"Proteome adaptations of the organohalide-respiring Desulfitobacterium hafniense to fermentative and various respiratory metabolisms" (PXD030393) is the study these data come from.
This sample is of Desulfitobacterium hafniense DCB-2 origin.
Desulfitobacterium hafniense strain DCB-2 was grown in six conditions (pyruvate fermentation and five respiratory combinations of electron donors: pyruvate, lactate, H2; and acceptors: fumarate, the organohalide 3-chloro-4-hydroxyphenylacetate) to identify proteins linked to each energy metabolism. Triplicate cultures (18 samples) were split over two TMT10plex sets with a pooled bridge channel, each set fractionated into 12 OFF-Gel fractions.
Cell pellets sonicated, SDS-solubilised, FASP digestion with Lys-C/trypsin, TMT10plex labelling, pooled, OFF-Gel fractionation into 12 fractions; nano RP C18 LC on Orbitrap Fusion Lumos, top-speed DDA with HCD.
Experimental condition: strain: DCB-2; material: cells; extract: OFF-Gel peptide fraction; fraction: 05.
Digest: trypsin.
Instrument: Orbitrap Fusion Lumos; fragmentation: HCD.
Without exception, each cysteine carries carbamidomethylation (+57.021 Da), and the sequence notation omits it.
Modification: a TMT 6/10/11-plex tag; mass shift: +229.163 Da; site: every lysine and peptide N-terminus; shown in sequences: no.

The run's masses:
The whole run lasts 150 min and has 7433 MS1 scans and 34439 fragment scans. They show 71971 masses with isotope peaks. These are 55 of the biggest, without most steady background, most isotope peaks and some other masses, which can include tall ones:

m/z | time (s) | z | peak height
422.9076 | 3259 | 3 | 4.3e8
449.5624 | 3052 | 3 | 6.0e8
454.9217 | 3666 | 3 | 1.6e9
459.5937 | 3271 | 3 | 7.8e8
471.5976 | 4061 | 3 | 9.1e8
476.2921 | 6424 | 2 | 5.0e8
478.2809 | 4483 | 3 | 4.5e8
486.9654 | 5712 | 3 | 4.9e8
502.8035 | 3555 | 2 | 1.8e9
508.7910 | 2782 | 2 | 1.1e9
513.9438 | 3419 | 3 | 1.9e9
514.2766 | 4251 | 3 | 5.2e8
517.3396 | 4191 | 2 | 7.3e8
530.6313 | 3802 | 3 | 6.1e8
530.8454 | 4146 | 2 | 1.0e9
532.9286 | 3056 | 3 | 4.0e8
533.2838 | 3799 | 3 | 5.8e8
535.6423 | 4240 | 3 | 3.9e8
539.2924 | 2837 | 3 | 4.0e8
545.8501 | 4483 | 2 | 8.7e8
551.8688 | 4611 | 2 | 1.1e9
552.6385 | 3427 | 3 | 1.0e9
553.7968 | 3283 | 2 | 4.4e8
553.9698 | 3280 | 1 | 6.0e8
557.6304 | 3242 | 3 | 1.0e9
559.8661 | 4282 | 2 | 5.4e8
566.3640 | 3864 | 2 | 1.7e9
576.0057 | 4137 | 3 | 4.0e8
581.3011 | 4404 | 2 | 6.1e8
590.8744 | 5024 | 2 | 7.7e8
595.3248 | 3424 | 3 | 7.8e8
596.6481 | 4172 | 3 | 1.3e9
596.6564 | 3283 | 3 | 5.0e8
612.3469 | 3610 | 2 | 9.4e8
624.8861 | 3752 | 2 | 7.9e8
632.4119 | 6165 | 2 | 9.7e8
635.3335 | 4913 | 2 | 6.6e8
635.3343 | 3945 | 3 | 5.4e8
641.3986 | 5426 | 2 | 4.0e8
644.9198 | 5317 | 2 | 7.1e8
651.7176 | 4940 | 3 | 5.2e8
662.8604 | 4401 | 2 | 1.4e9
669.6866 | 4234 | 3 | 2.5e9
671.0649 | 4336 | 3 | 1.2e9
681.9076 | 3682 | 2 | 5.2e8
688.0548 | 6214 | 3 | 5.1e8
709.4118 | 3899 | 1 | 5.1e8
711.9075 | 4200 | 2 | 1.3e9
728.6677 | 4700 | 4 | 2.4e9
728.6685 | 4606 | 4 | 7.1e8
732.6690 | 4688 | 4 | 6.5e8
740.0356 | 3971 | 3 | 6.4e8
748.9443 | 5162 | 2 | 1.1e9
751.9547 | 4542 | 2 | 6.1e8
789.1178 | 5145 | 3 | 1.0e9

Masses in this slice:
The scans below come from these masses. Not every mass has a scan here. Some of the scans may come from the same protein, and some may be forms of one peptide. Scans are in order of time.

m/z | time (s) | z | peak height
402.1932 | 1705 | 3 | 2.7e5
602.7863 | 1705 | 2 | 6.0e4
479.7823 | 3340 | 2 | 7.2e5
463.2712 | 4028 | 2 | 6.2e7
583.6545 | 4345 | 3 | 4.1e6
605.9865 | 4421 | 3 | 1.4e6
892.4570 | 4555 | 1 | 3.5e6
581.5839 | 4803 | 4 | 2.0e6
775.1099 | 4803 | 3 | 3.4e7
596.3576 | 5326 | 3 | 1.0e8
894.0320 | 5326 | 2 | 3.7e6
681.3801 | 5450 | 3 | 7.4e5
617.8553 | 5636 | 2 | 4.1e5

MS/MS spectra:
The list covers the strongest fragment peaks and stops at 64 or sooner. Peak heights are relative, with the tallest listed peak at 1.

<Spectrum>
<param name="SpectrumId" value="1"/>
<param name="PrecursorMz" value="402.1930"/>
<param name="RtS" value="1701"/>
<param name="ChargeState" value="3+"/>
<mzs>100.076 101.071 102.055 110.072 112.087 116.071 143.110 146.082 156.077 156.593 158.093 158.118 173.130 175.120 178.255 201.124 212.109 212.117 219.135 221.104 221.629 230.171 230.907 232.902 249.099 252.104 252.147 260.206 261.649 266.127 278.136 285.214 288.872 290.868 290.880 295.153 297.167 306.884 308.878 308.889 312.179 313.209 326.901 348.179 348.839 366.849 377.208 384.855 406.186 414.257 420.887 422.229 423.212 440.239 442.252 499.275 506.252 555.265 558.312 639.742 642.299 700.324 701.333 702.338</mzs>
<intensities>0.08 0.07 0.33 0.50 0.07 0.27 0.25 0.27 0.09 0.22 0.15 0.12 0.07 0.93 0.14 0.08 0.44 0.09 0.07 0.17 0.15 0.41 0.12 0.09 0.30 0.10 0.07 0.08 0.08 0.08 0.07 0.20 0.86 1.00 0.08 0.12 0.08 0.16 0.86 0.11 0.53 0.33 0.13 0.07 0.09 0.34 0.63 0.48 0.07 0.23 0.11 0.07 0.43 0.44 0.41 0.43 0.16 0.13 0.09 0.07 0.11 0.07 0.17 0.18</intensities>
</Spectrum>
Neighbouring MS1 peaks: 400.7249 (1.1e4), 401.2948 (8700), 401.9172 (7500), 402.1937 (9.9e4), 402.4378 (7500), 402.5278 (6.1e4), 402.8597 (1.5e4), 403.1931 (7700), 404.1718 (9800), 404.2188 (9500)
First choice: M[Oxidation]EGSDQHR - near certain
Peak identities: 175.12: y1 | 377.21: b1 | 312.18: y2 | 110.07: immonium H | 212.11: y3-NH3++ | 440.24: y3 | 499.28: b3-CH4SO | 423.21: y3-NH3 | 442.25: b2-CH4SO | 230.17: whole tag | 102.06: immonium E | 156.59: y2++ | 701.33: b5-CH4SO | 506.25: b2 | 158.09: y1-NH3 | 555.27: y4 | 295.15: y2-NH3 | 642.30: y5 | 278.14: y4++ | 112.09: immonium R-NH3 | 101.07: immonium Q | 422.23: y3-H2O

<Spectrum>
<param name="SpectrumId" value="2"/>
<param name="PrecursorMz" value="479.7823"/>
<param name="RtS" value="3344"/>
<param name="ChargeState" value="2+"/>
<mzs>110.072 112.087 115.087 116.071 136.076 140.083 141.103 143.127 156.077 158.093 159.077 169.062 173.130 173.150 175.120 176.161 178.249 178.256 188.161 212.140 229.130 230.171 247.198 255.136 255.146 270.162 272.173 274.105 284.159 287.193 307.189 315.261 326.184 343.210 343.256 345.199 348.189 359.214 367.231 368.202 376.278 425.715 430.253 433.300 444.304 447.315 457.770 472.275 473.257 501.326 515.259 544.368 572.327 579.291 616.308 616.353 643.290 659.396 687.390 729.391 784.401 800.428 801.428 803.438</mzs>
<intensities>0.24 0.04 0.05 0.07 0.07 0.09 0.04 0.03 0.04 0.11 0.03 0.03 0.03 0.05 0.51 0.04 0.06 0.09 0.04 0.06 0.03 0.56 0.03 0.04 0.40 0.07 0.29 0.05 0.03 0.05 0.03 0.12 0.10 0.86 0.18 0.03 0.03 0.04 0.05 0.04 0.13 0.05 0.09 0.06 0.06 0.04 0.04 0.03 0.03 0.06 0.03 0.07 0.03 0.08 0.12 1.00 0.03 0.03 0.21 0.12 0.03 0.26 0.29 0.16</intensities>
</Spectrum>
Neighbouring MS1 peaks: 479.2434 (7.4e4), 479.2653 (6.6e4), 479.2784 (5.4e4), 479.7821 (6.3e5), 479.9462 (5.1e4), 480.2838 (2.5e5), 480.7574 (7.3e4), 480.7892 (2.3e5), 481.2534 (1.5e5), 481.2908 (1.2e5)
First choice: LTGDAPR - near certain
Peak identities: 616.35: b4 | 343.21: y3 | 230.17: whole tag | 175.12: y1 | 255.15: y2-NH3 | 272.17: y2 | 687.39: b5 | 343.26: b1 | 616.31: y6 | 315.26: a1 | 158.09: y1-NH3 | 326.18: y3-NH3 | 444.30: b2 | 501.33: b3 | 274.11: TGD internal | 112.09: immonium R-NH3 | 659.40: a5 | 515.26: y5 | 159.08: TG internal

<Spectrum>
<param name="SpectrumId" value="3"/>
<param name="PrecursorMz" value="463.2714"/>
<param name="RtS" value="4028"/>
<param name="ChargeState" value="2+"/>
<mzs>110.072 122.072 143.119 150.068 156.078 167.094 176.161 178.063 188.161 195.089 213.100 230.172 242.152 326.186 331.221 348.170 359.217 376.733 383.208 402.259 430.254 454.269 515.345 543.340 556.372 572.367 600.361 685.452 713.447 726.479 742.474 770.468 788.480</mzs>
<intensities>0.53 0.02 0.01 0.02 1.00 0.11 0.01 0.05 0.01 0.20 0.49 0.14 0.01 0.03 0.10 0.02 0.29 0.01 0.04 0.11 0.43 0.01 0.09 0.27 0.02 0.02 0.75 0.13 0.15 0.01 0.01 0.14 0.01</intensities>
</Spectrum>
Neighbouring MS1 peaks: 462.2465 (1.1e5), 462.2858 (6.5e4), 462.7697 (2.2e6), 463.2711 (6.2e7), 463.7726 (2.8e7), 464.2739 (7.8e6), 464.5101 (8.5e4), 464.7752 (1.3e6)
First choice: EALGLGH - near certain
Peak identities: 156.08: y1 | 600.36: b4 | 110.07: immonium H | 213.10: y2 | 430.25: b2 | 359.22: b1 | 543.34: b3 | 195.09: y2-H2O | 713.45: b5 | 230.17: whole tag | 770.47: b6 | 685.45: a5 | 402.26: a2 | 331.22: a1 | 515.35: a3 | 383.21: y4 | 326.19: y3 | 572.37: a4 | 742.47: a6 | 454.27: precursor-H2O++ | 242.15: ALG internal

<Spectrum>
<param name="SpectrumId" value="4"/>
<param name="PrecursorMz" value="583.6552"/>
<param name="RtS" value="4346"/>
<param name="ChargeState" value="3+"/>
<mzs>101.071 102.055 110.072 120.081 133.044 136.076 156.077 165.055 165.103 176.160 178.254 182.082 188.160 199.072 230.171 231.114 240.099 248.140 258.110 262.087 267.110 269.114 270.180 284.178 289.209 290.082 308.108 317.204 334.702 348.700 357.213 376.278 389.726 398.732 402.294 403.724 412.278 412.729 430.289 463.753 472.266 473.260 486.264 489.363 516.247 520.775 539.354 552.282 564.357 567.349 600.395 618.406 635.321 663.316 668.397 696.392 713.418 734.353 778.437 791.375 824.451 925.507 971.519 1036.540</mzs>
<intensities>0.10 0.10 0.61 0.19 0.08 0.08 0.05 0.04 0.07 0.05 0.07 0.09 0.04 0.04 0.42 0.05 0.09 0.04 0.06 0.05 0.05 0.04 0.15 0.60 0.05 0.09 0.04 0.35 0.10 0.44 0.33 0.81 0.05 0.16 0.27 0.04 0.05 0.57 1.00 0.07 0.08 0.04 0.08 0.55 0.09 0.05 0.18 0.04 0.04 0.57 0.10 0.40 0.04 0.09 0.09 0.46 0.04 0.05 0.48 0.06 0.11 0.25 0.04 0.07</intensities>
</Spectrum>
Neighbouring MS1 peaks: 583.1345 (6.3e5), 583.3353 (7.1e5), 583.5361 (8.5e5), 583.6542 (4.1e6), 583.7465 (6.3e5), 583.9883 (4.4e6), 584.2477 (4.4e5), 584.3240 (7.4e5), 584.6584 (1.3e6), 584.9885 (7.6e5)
First choice: SIHEQFCEIK - near certain
Peak identities: 430.29: b2 | 376.28: y1 | 110.07: immonium H | 284.18: b3++ | 412.73: b5++ | 567.35: b3 | 489.36: y2 | 778.44: y4 | 696.39: b4 | 348.70: b4++ | 230.17: whole tag | 618.41: y3 | 317.20: b1 | 402.29: a2 | 925.51: y5 | 120.08: immonium F | 539.35: a3 | 824.45: b5 | 101.07: immonium Q | 600.40: y3-H2O | 102.06: immonium E | 240.10: EQ-H2O internal | 290.08: CE internal | 668.40: a4 | 133.04: immonium C(cam) | 486.26: b6++ | 1036.54: y6-NH3 | 258.11: EQ internal | 289.21: a1 | 262.09: CE-CO internal | 389.73: y4++ | 267.11: HE internal | 412.28: b2-H2O | 403.72: b5-H2O++ | 308.11: FC internal | 971.52: b6

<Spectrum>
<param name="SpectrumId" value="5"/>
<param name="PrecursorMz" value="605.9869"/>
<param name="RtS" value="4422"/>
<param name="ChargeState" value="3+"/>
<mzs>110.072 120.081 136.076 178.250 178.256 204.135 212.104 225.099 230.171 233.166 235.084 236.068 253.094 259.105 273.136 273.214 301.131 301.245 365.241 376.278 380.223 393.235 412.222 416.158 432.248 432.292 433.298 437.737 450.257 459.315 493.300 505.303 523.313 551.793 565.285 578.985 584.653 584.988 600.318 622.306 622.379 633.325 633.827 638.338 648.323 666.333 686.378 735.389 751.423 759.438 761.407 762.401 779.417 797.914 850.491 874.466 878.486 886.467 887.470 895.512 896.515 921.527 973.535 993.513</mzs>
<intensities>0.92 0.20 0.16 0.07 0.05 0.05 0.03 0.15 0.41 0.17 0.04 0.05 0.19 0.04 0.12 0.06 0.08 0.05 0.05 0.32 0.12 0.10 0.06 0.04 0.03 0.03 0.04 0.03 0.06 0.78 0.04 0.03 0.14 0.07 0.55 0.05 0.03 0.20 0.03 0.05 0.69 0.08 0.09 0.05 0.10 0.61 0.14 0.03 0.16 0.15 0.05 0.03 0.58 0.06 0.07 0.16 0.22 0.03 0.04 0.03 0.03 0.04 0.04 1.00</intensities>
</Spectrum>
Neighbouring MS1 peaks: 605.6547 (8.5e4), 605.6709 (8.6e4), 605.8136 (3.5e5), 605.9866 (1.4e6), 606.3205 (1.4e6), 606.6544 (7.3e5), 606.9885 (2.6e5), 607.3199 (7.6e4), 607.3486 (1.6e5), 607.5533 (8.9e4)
First choice: YGDTLVDHYM[Oxidation]K - near certain
Peak identities: 993.51: b7 | 110.07: immonium H | 459.32: y2-CH4SO | 622.38: y3-CH4SO | 666.33: b4 | 779.42: b5 | 565.29: b3 | 230.17: whole tag | 376.28: y1 | 878.49: b6 | 253.09: DH internal | 136.08: immonium Y | 751.42: a5 | 874.47: y5-CH4SO | 759.44: y4-CH4SO | 225.10: DH-CO internal | 686.38: y3 | 523.31: y2 | 380.22: y4-CH4SO++ | 273.14: HY-CO internal | 393.24: b1 | 648.32: b4-H2O | 301.13: HY internal | 850.49: a6 | 412.22: y4++ | 450.26: b2 | 761.41: b5-H2O | 365.24: a1 | 638.34: a4 | 416.16: DHY internal | 973.54: y6-CH4SO | 505.30: y2-H2O | 584.65: precursor-CH4SO+++ | 432.25: b2-H2O

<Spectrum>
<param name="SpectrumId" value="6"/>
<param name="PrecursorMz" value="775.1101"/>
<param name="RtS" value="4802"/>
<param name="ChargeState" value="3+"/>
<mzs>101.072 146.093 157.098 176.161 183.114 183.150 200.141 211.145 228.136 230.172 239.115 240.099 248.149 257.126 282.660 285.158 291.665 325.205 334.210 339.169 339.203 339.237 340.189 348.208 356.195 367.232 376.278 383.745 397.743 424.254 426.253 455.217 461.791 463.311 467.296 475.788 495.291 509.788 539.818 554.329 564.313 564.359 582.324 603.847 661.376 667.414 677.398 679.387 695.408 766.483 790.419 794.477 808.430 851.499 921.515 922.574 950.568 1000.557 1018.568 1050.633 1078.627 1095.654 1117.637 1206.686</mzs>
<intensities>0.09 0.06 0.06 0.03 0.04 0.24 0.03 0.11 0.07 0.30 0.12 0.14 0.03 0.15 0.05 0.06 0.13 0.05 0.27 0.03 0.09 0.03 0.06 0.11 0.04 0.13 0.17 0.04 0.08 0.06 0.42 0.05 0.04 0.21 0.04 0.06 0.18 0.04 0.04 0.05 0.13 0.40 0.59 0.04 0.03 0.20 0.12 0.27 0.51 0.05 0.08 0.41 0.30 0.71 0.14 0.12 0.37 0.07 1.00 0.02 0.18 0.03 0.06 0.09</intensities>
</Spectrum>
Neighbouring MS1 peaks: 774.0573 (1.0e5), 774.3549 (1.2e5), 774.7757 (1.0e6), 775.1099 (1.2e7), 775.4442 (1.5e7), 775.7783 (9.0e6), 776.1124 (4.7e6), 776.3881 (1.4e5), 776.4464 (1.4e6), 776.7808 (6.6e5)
First choice: HGASIVGVQQVPLEDTSK - near certain
Peak identities: 1018.57: y7 | 851.50: b7 | 582.32: b4 | 695.41: b5 | 426.25: b7++ | 794.48: b6 | 564.36: y3 | 950.57: b8 | 808.43: y5 | 230.17: whole tag | 679.39: y4 | 183.15: PL-CO internal | 463.31: y2 | 667.41: a5 | 1078.63: b9 | 495.29: b3 | 376.28: y1 | 257.13: QQ internal | 921.52: y6 | 291.67: b4++ | 564.31: b4-H2O | 367.23: b1 | 922.57: a8 | 677.40: b5-H2O | 211.15: PL internal | 348.21: b5++ | 1206.69: b10 | 339.20: b5-H2O++ | 101.07: immonium Q | 790.42: y5-H2O | 397.74: b6++ | 1000.56: y7-H2O | 228.14: VQ internal | 157.10: VG internal | 285.16: GVQ internal | 424.25: b2 | 1117.64: y8 | 475.79: b8++ | 340.19: PLE internal | 455.22: PLED internal | 282.66: b4-H2O++ | 766.48: a6 | 554.33: a4 | 603.85: b10++ | 539.82: b9++ | 356.20: VQQ internal | 509.79: y7++ | 467.30: a3 | 339.24: a1 | 200.14: VQ-CO internal | 661.38: y4-H2O | 248.15: b3++ | 1050.63: a9

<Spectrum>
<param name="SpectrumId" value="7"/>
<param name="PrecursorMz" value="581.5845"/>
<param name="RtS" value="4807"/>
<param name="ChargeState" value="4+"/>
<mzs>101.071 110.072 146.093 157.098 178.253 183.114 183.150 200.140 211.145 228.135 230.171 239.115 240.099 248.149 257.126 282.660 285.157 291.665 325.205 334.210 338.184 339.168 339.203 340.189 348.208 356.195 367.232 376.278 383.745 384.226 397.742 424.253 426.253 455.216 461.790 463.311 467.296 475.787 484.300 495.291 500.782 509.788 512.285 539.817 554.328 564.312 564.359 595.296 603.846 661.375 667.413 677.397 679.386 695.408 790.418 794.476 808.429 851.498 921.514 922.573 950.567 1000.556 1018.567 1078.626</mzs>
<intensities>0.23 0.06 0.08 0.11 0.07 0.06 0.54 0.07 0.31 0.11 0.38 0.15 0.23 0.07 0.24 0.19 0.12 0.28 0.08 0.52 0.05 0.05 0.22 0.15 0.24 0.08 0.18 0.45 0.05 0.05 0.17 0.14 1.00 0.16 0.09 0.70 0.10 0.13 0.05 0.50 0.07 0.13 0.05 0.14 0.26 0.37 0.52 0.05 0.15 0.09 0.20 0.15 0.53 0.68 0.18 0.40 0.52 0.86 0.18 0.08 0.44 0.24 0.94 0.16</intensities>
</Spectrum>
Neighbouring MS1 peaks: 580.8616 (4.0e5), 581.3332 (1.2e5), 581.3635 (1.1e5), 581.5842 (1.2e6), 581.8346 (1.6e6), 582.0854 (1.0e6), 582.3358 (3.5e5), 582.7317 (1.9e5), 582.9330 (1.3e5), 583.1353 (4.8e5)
The same neutral mass as scan 6, at another charge and at about the same time. Recurring here: scan 6's y1, y2, y3, y4, y5, y6, y7 and y7++.
First choice: HGASIVGVQQVPLEDTSK - near certain
Peak identities: 426.25: b7++ | 1018.57: y7 | 851.50: b7 | 463.31: y2 | 695.41: b5 | 183.15: PL-CO internal | 679.39: y4 | 808.43: y5 | 564.36: y3 | 495.29: b3 | 376.28: y1 | 950.57: b8 | 794.48: b6 | 230.17: whole tag | 564.31: b4-H2O | 211.15: PL internal | 291.67: b4++ | 1000.56: y7-H2O | 348.21: b5++ | 257.13: QQ internal | 101.07: immonium Q | 339.20: b5-H2O++ | 667.41: a5 | 282.66: b4-H2O++ | 790.42: y5-H2O | 367.23: b1 | 921.51: y6 | 397.74: b6++ | 455.22: PLED internal | 1078.63: b9 | 340.19: PLE internal | 603.85: b10++ | 677.40: b5-H2O | 424.25: b2 | 539.82: b9++ | 475.79: b8++ | 509.79: y7++ | 285.16: GVQ internal | 228.14: VQ internal | 157.10: VG internal | 467.30: a3 | 661.38: y4-H2O | 922.57: a8 | 356.20: VQQ internal | 248.15: b3++ | 200.14: VQ-CO internal | 500.78: y7-H2O++ | 110.07: immonium H | 384.23: VGVQ internal

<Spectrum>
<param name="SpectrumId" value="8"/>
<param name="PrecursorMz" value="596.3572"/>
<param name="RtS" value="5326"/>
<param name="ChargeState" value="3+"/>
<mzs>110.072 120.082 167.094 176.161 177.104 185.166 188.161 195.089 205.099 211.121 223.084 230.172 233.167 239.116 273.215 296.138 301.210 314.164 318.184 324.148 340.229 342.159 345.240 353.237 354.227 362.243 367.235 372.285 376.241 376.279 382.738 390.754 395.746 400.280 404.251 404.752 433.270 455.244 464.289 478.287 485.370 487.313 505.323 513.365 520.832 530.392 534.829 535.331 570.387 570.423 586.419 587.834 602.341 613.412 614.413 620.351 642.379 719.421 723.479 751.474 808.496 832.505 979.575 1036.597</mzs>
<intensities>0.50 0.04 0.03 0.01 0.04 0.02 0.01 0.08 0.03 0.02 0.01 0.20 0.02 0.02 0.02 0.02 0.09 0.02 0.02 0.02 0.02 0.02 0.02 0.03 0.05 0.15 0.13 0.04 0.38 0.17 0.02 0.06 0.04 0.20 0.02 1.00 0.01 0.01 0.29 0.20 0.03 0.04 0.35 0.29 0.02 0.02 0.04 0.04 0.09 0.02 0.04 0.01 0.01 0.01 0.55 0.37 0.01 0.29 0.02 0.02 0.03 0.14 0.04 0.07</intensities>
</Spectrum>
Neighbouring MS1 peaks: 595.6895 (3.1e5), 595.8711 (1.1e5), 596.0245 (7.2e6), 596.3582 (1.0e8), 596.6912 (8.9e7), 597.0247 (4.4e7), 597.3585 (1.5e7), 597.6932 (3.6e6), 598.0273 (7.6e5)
First choice: AVLTHGFLVDEK - near certain
Peak identities: 404.75: b6++ | 614.41: b4 | 110.07: immonium H | 376.24: b5++ | 620.35: y3 | 505.32: y2 | 513.37: b3 | 719.42: y4 | 400.28: b2 | 230.17: whole tag | 478.29: b7++ | 376.28: y1 | 832.51: y5 | 367.24: b5-H2O++ | 301.21: b1 | 195.09: HG internal | 1036.60: y7 | 395.75: b6-H2O++ | 979.58: y6 | 586.42: a4 | 535.33: b8++ 13C | 487.31: y2-H2O | 372.29: a2 | 177.10: GF-CO internal | 534.83: b8++ | 120.08: immonium F | 167.09: HG-CO internal | 205.10: GF internal | 808.50: b6 | 485.37: a3 | 318.18: GFL internal | 342.16: HGF internal | 273.22: a1 | 751.47: b5 | 239.12: TH internal | 211.12: TH-CO internal | 296.14: THG internal | 723.48: a5 | 602.34: y3-H2O | 455.24: HGFL internal

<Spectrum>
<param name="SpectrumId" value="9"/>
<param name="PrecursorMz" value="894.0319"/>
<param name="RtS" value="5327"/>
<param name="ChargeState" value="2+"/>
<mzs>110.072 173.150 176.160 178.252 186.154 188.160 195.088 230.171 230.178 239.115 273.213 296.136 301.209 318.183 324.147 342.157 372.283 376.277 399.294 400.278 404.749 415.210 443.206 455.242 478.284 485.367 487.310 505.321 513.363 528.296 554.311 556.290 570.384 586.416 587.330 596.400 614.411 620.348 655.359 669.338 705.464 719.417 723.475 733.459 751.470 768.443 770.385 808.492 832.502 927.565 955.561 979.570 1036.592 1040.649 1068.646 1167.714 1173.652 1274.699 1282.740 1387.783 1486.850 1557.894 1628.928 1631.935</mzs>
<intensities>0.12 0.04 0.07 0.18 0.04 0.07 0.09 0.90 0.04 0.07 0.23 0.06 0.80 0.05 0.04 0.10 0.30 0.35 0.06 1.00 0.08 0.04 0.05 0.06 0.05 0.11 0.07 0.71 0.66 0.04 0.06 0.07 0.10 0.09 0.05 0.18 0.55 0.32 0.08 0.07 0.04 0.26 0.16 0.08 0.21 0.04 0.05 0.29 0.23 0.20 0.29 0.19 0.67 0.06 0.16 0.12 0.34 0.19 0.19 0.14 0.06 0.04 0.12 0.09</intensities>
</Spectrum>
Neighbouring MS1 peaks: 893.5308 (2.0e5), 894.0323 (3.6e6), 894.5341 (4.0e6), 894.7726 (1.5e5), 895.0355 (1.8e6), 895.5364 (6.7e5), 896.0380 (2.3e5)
The same neutral mass as scan 8, in a different charge state and at about the same time. The peaks in common include scan 8's b7++, y1, y2, y3, y4, y5, y6 and y7.
First choice: AVLTHGFLVDEK - near certain
Peak identities: 400.28: b2 | 230.17: whole tag | 301.21: b1 | 505.32: y2 | 1036.59: y7 | 513.36: b3 | 614.41: b4 | 376.28: y1 | 1173.65: y8 | 620.35: y3 | 372.28: a2 | 955.56: b7 | 808.49: b6 | 719.42: y4 | 273.21: a1 | 832.50: y5 | 751.47: b5 | 927.57: a7 | 1274.70: y9 | 1282.74: b10 | 979.57: y6 | 596.40: b4-H2O | 1068.65: b8 | 723.48: a5 | 1387.78: y10 | 1167.71: b9 | 110.07: immonium H | 485.37: a3 | 342.16: HGF internal | 586.42: a4 | 195.09: HG internal | 404.75: b6++ | 733.46: b5-H2O | 239.12: TH internal | 487.31: y2-H2O | 1040.65: a8 | 296.14: THG internal | 455.24: HGFL internal | 1486.85: y11 | 318.18: GFL internal | 443.21: THGF internal | 587.33: y8++ | 478.28: b7++

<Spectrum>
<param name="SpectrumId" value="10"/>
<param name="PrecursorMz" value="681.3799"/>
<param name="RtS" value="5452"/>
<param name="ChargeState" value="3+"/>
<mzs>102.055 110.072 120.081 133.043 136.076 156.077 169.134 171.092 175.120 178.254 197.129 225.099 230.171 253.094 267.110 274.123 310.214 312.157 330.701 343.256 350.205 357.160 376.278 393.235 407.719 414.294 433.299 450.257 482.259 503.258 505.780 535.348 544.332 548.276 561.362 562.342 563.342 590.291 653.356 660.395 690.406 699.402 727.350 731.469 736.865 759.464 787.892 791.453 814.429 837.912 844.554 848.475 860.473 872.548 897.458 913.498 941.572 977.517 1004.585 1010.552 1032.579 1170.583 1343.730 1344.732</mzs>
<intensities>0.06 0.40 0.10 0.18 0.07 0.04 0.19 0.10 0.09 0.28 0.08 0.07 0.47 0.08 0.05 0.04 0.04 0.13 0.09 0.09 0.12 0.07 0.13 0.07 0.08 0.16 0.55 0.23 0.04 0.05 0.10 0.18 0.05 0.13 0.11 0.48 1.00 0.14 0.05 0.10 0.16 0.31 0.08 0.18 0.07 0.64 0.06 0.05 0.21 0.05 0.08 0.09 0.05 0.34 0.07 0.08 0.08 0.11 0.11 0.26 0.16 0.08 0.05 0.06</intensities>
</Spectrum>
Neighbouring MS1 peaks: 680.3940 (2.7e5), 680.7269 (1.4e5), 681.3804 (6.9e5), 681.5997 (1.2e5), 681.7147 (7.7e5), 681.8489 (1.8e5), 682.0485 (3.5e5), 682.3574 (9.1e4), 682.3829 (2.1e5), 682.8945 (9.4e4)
First choice: YGLPVLCPVDHQ[Deamidated]GK - near certain
Peak identities: 563.34: b3 | 759.46: b5 | 433.30: y2 | 562.34: y3 | 230.17: whole tag | 110.07: immonium H | 872.55: b6 | 699.40: y4 | 1010.55: y7 | 450.26: b2 | 814.43: y5 | 169.13: PV-CO internal | 133.04: immonium C(cam) | 535.35: a3 | 731.47: a5 | 1032.58: b7 | 376.28: y1 | 312.16: PVD internal | 350.21: y4++ | 1004.59: a7 | 660.40: b4 | 505.78: y7++ | 253.09: DH internal | 844.55: a6 | 407.72: y5++ | 913.50: y6 | 1170.58: y8 | 197.13: PV internal | 136.08: immonium Y | 225.10: DH-CO internal | 393.24: b1 | 357.16: CPV internal | 1344.73: b10 13C | 1343.73: b10 | 544.33: y3-H2O | 267.11: HQ[Deamidated] internal | 310.21: LPV internal | 274.12: LC internal

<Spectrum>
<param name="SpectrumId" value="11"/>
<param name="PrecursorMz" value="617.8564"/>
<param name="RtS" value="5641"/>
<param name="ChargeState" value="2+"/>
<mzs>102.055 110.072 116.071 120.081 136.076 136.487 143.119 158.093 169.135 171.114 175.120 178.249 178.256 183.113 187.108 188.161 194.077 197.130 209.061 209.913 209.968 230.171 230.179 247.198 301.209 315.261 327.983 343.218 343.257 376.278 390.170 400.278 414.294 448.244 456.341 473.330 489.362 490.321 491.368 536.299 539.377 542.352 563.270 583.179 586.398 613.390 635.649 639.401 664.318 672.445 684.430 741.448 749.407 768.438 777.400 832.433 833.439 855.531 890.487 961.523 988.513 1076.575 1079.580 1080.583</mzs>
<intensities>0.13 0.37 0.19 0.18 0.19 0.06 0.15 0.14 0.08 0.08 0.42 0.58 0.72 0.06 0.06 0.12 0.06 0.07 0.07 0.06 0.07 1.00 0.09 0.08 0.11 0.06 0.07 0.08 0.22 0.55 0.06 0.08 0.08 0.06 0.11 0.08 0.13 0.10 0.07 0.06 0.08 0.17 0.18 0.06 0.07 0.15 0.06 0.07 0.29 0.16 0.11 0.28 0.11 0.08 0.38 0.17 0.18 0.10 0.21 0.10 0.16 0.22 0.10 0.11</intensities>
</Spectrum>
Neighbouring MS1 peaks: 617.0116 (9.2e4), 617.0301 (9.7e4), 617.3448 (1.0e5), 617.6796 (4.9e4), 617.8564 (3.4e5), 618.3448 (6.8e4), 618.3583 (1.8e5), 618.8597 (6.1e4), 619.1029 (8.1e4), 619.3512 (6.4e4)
First choice: W[Dioxidation]DTLLAVR - very likely
Peak identities: 230.17: whole tag | 175.12: y1 | 777.40: b4 | 664.32: b3 | 890.49: b5 | 563.27: b2 | 672.45: y6 | 158.09: y1-NH3 | 749.41: a4 | 961.52: b6 | 448.24: b1

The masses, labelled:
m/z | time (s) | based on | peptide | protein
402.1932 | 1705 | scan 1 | M[Oxidation]EGSDQHR | ileS
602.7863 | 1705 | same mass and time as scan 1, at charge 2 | M[Oxidation]EGSDQHR | ileS
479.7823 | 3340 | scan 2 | LTGDAPR | Radical SAM core domain-containing protein (B8G273)
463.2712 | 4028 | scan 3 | EALGLGH | UTP--glucose-1-phosphate uridylyltransferase (B8FWL7)
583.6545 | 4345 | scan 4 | SIHEQFCEIK | Radical SAM core domain-containing protein (B8G273)
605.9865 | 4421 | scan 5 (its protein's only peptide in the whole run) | YGDTLVDHYM[Oxidation]K | Transcriptional regulator, TetR family (B8FSI4) (rests on one peptide)
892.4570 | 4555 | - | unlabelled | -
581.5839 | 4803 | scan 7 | HGASIVGVQQVPLEDTSK | UTP--glucose-1-phosphate uridylyltransferase (B8FWL7)
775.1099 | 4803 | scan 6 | HGASIVGVQQVPLEDTSK | UTP--glucose-1-phosphate uridylyltransferase (B8FWL7)
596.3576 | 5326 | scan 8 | AVLTHGFLVDEK | ileS
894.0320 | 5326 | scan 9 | AVLTHGFLVDEK | ileS
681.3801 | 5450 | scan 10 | YGLPVLCPVDHQ[Deamidated]GK | ileS
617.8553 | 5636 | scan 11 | W[Dioxidation]DTLLAVR | ileS

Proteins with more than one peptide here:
- Scans 1, 8, 9, 10 and 11: 4 peptides of Isoleucine--tRNA ligase (ileS, B8FT35). These scans cover residues 340-353, 552-559, 580-591 and 800-807 of its 922 residues.
- Scans 2 and 4: 2 peptides of Radical SAM core domain-containing protein (Dhaf_1335, B8G273). These scans cover residues 76-85 and 277-283 of its 328 residues.
- Scans 3, 6 and 7: 2 peptides of UTP--glucose-1-phosphate uridylyltransferase (Dhaf_4514, B8FWL7). These scans cover residues 108-114 and 154-171 of its 294 residues.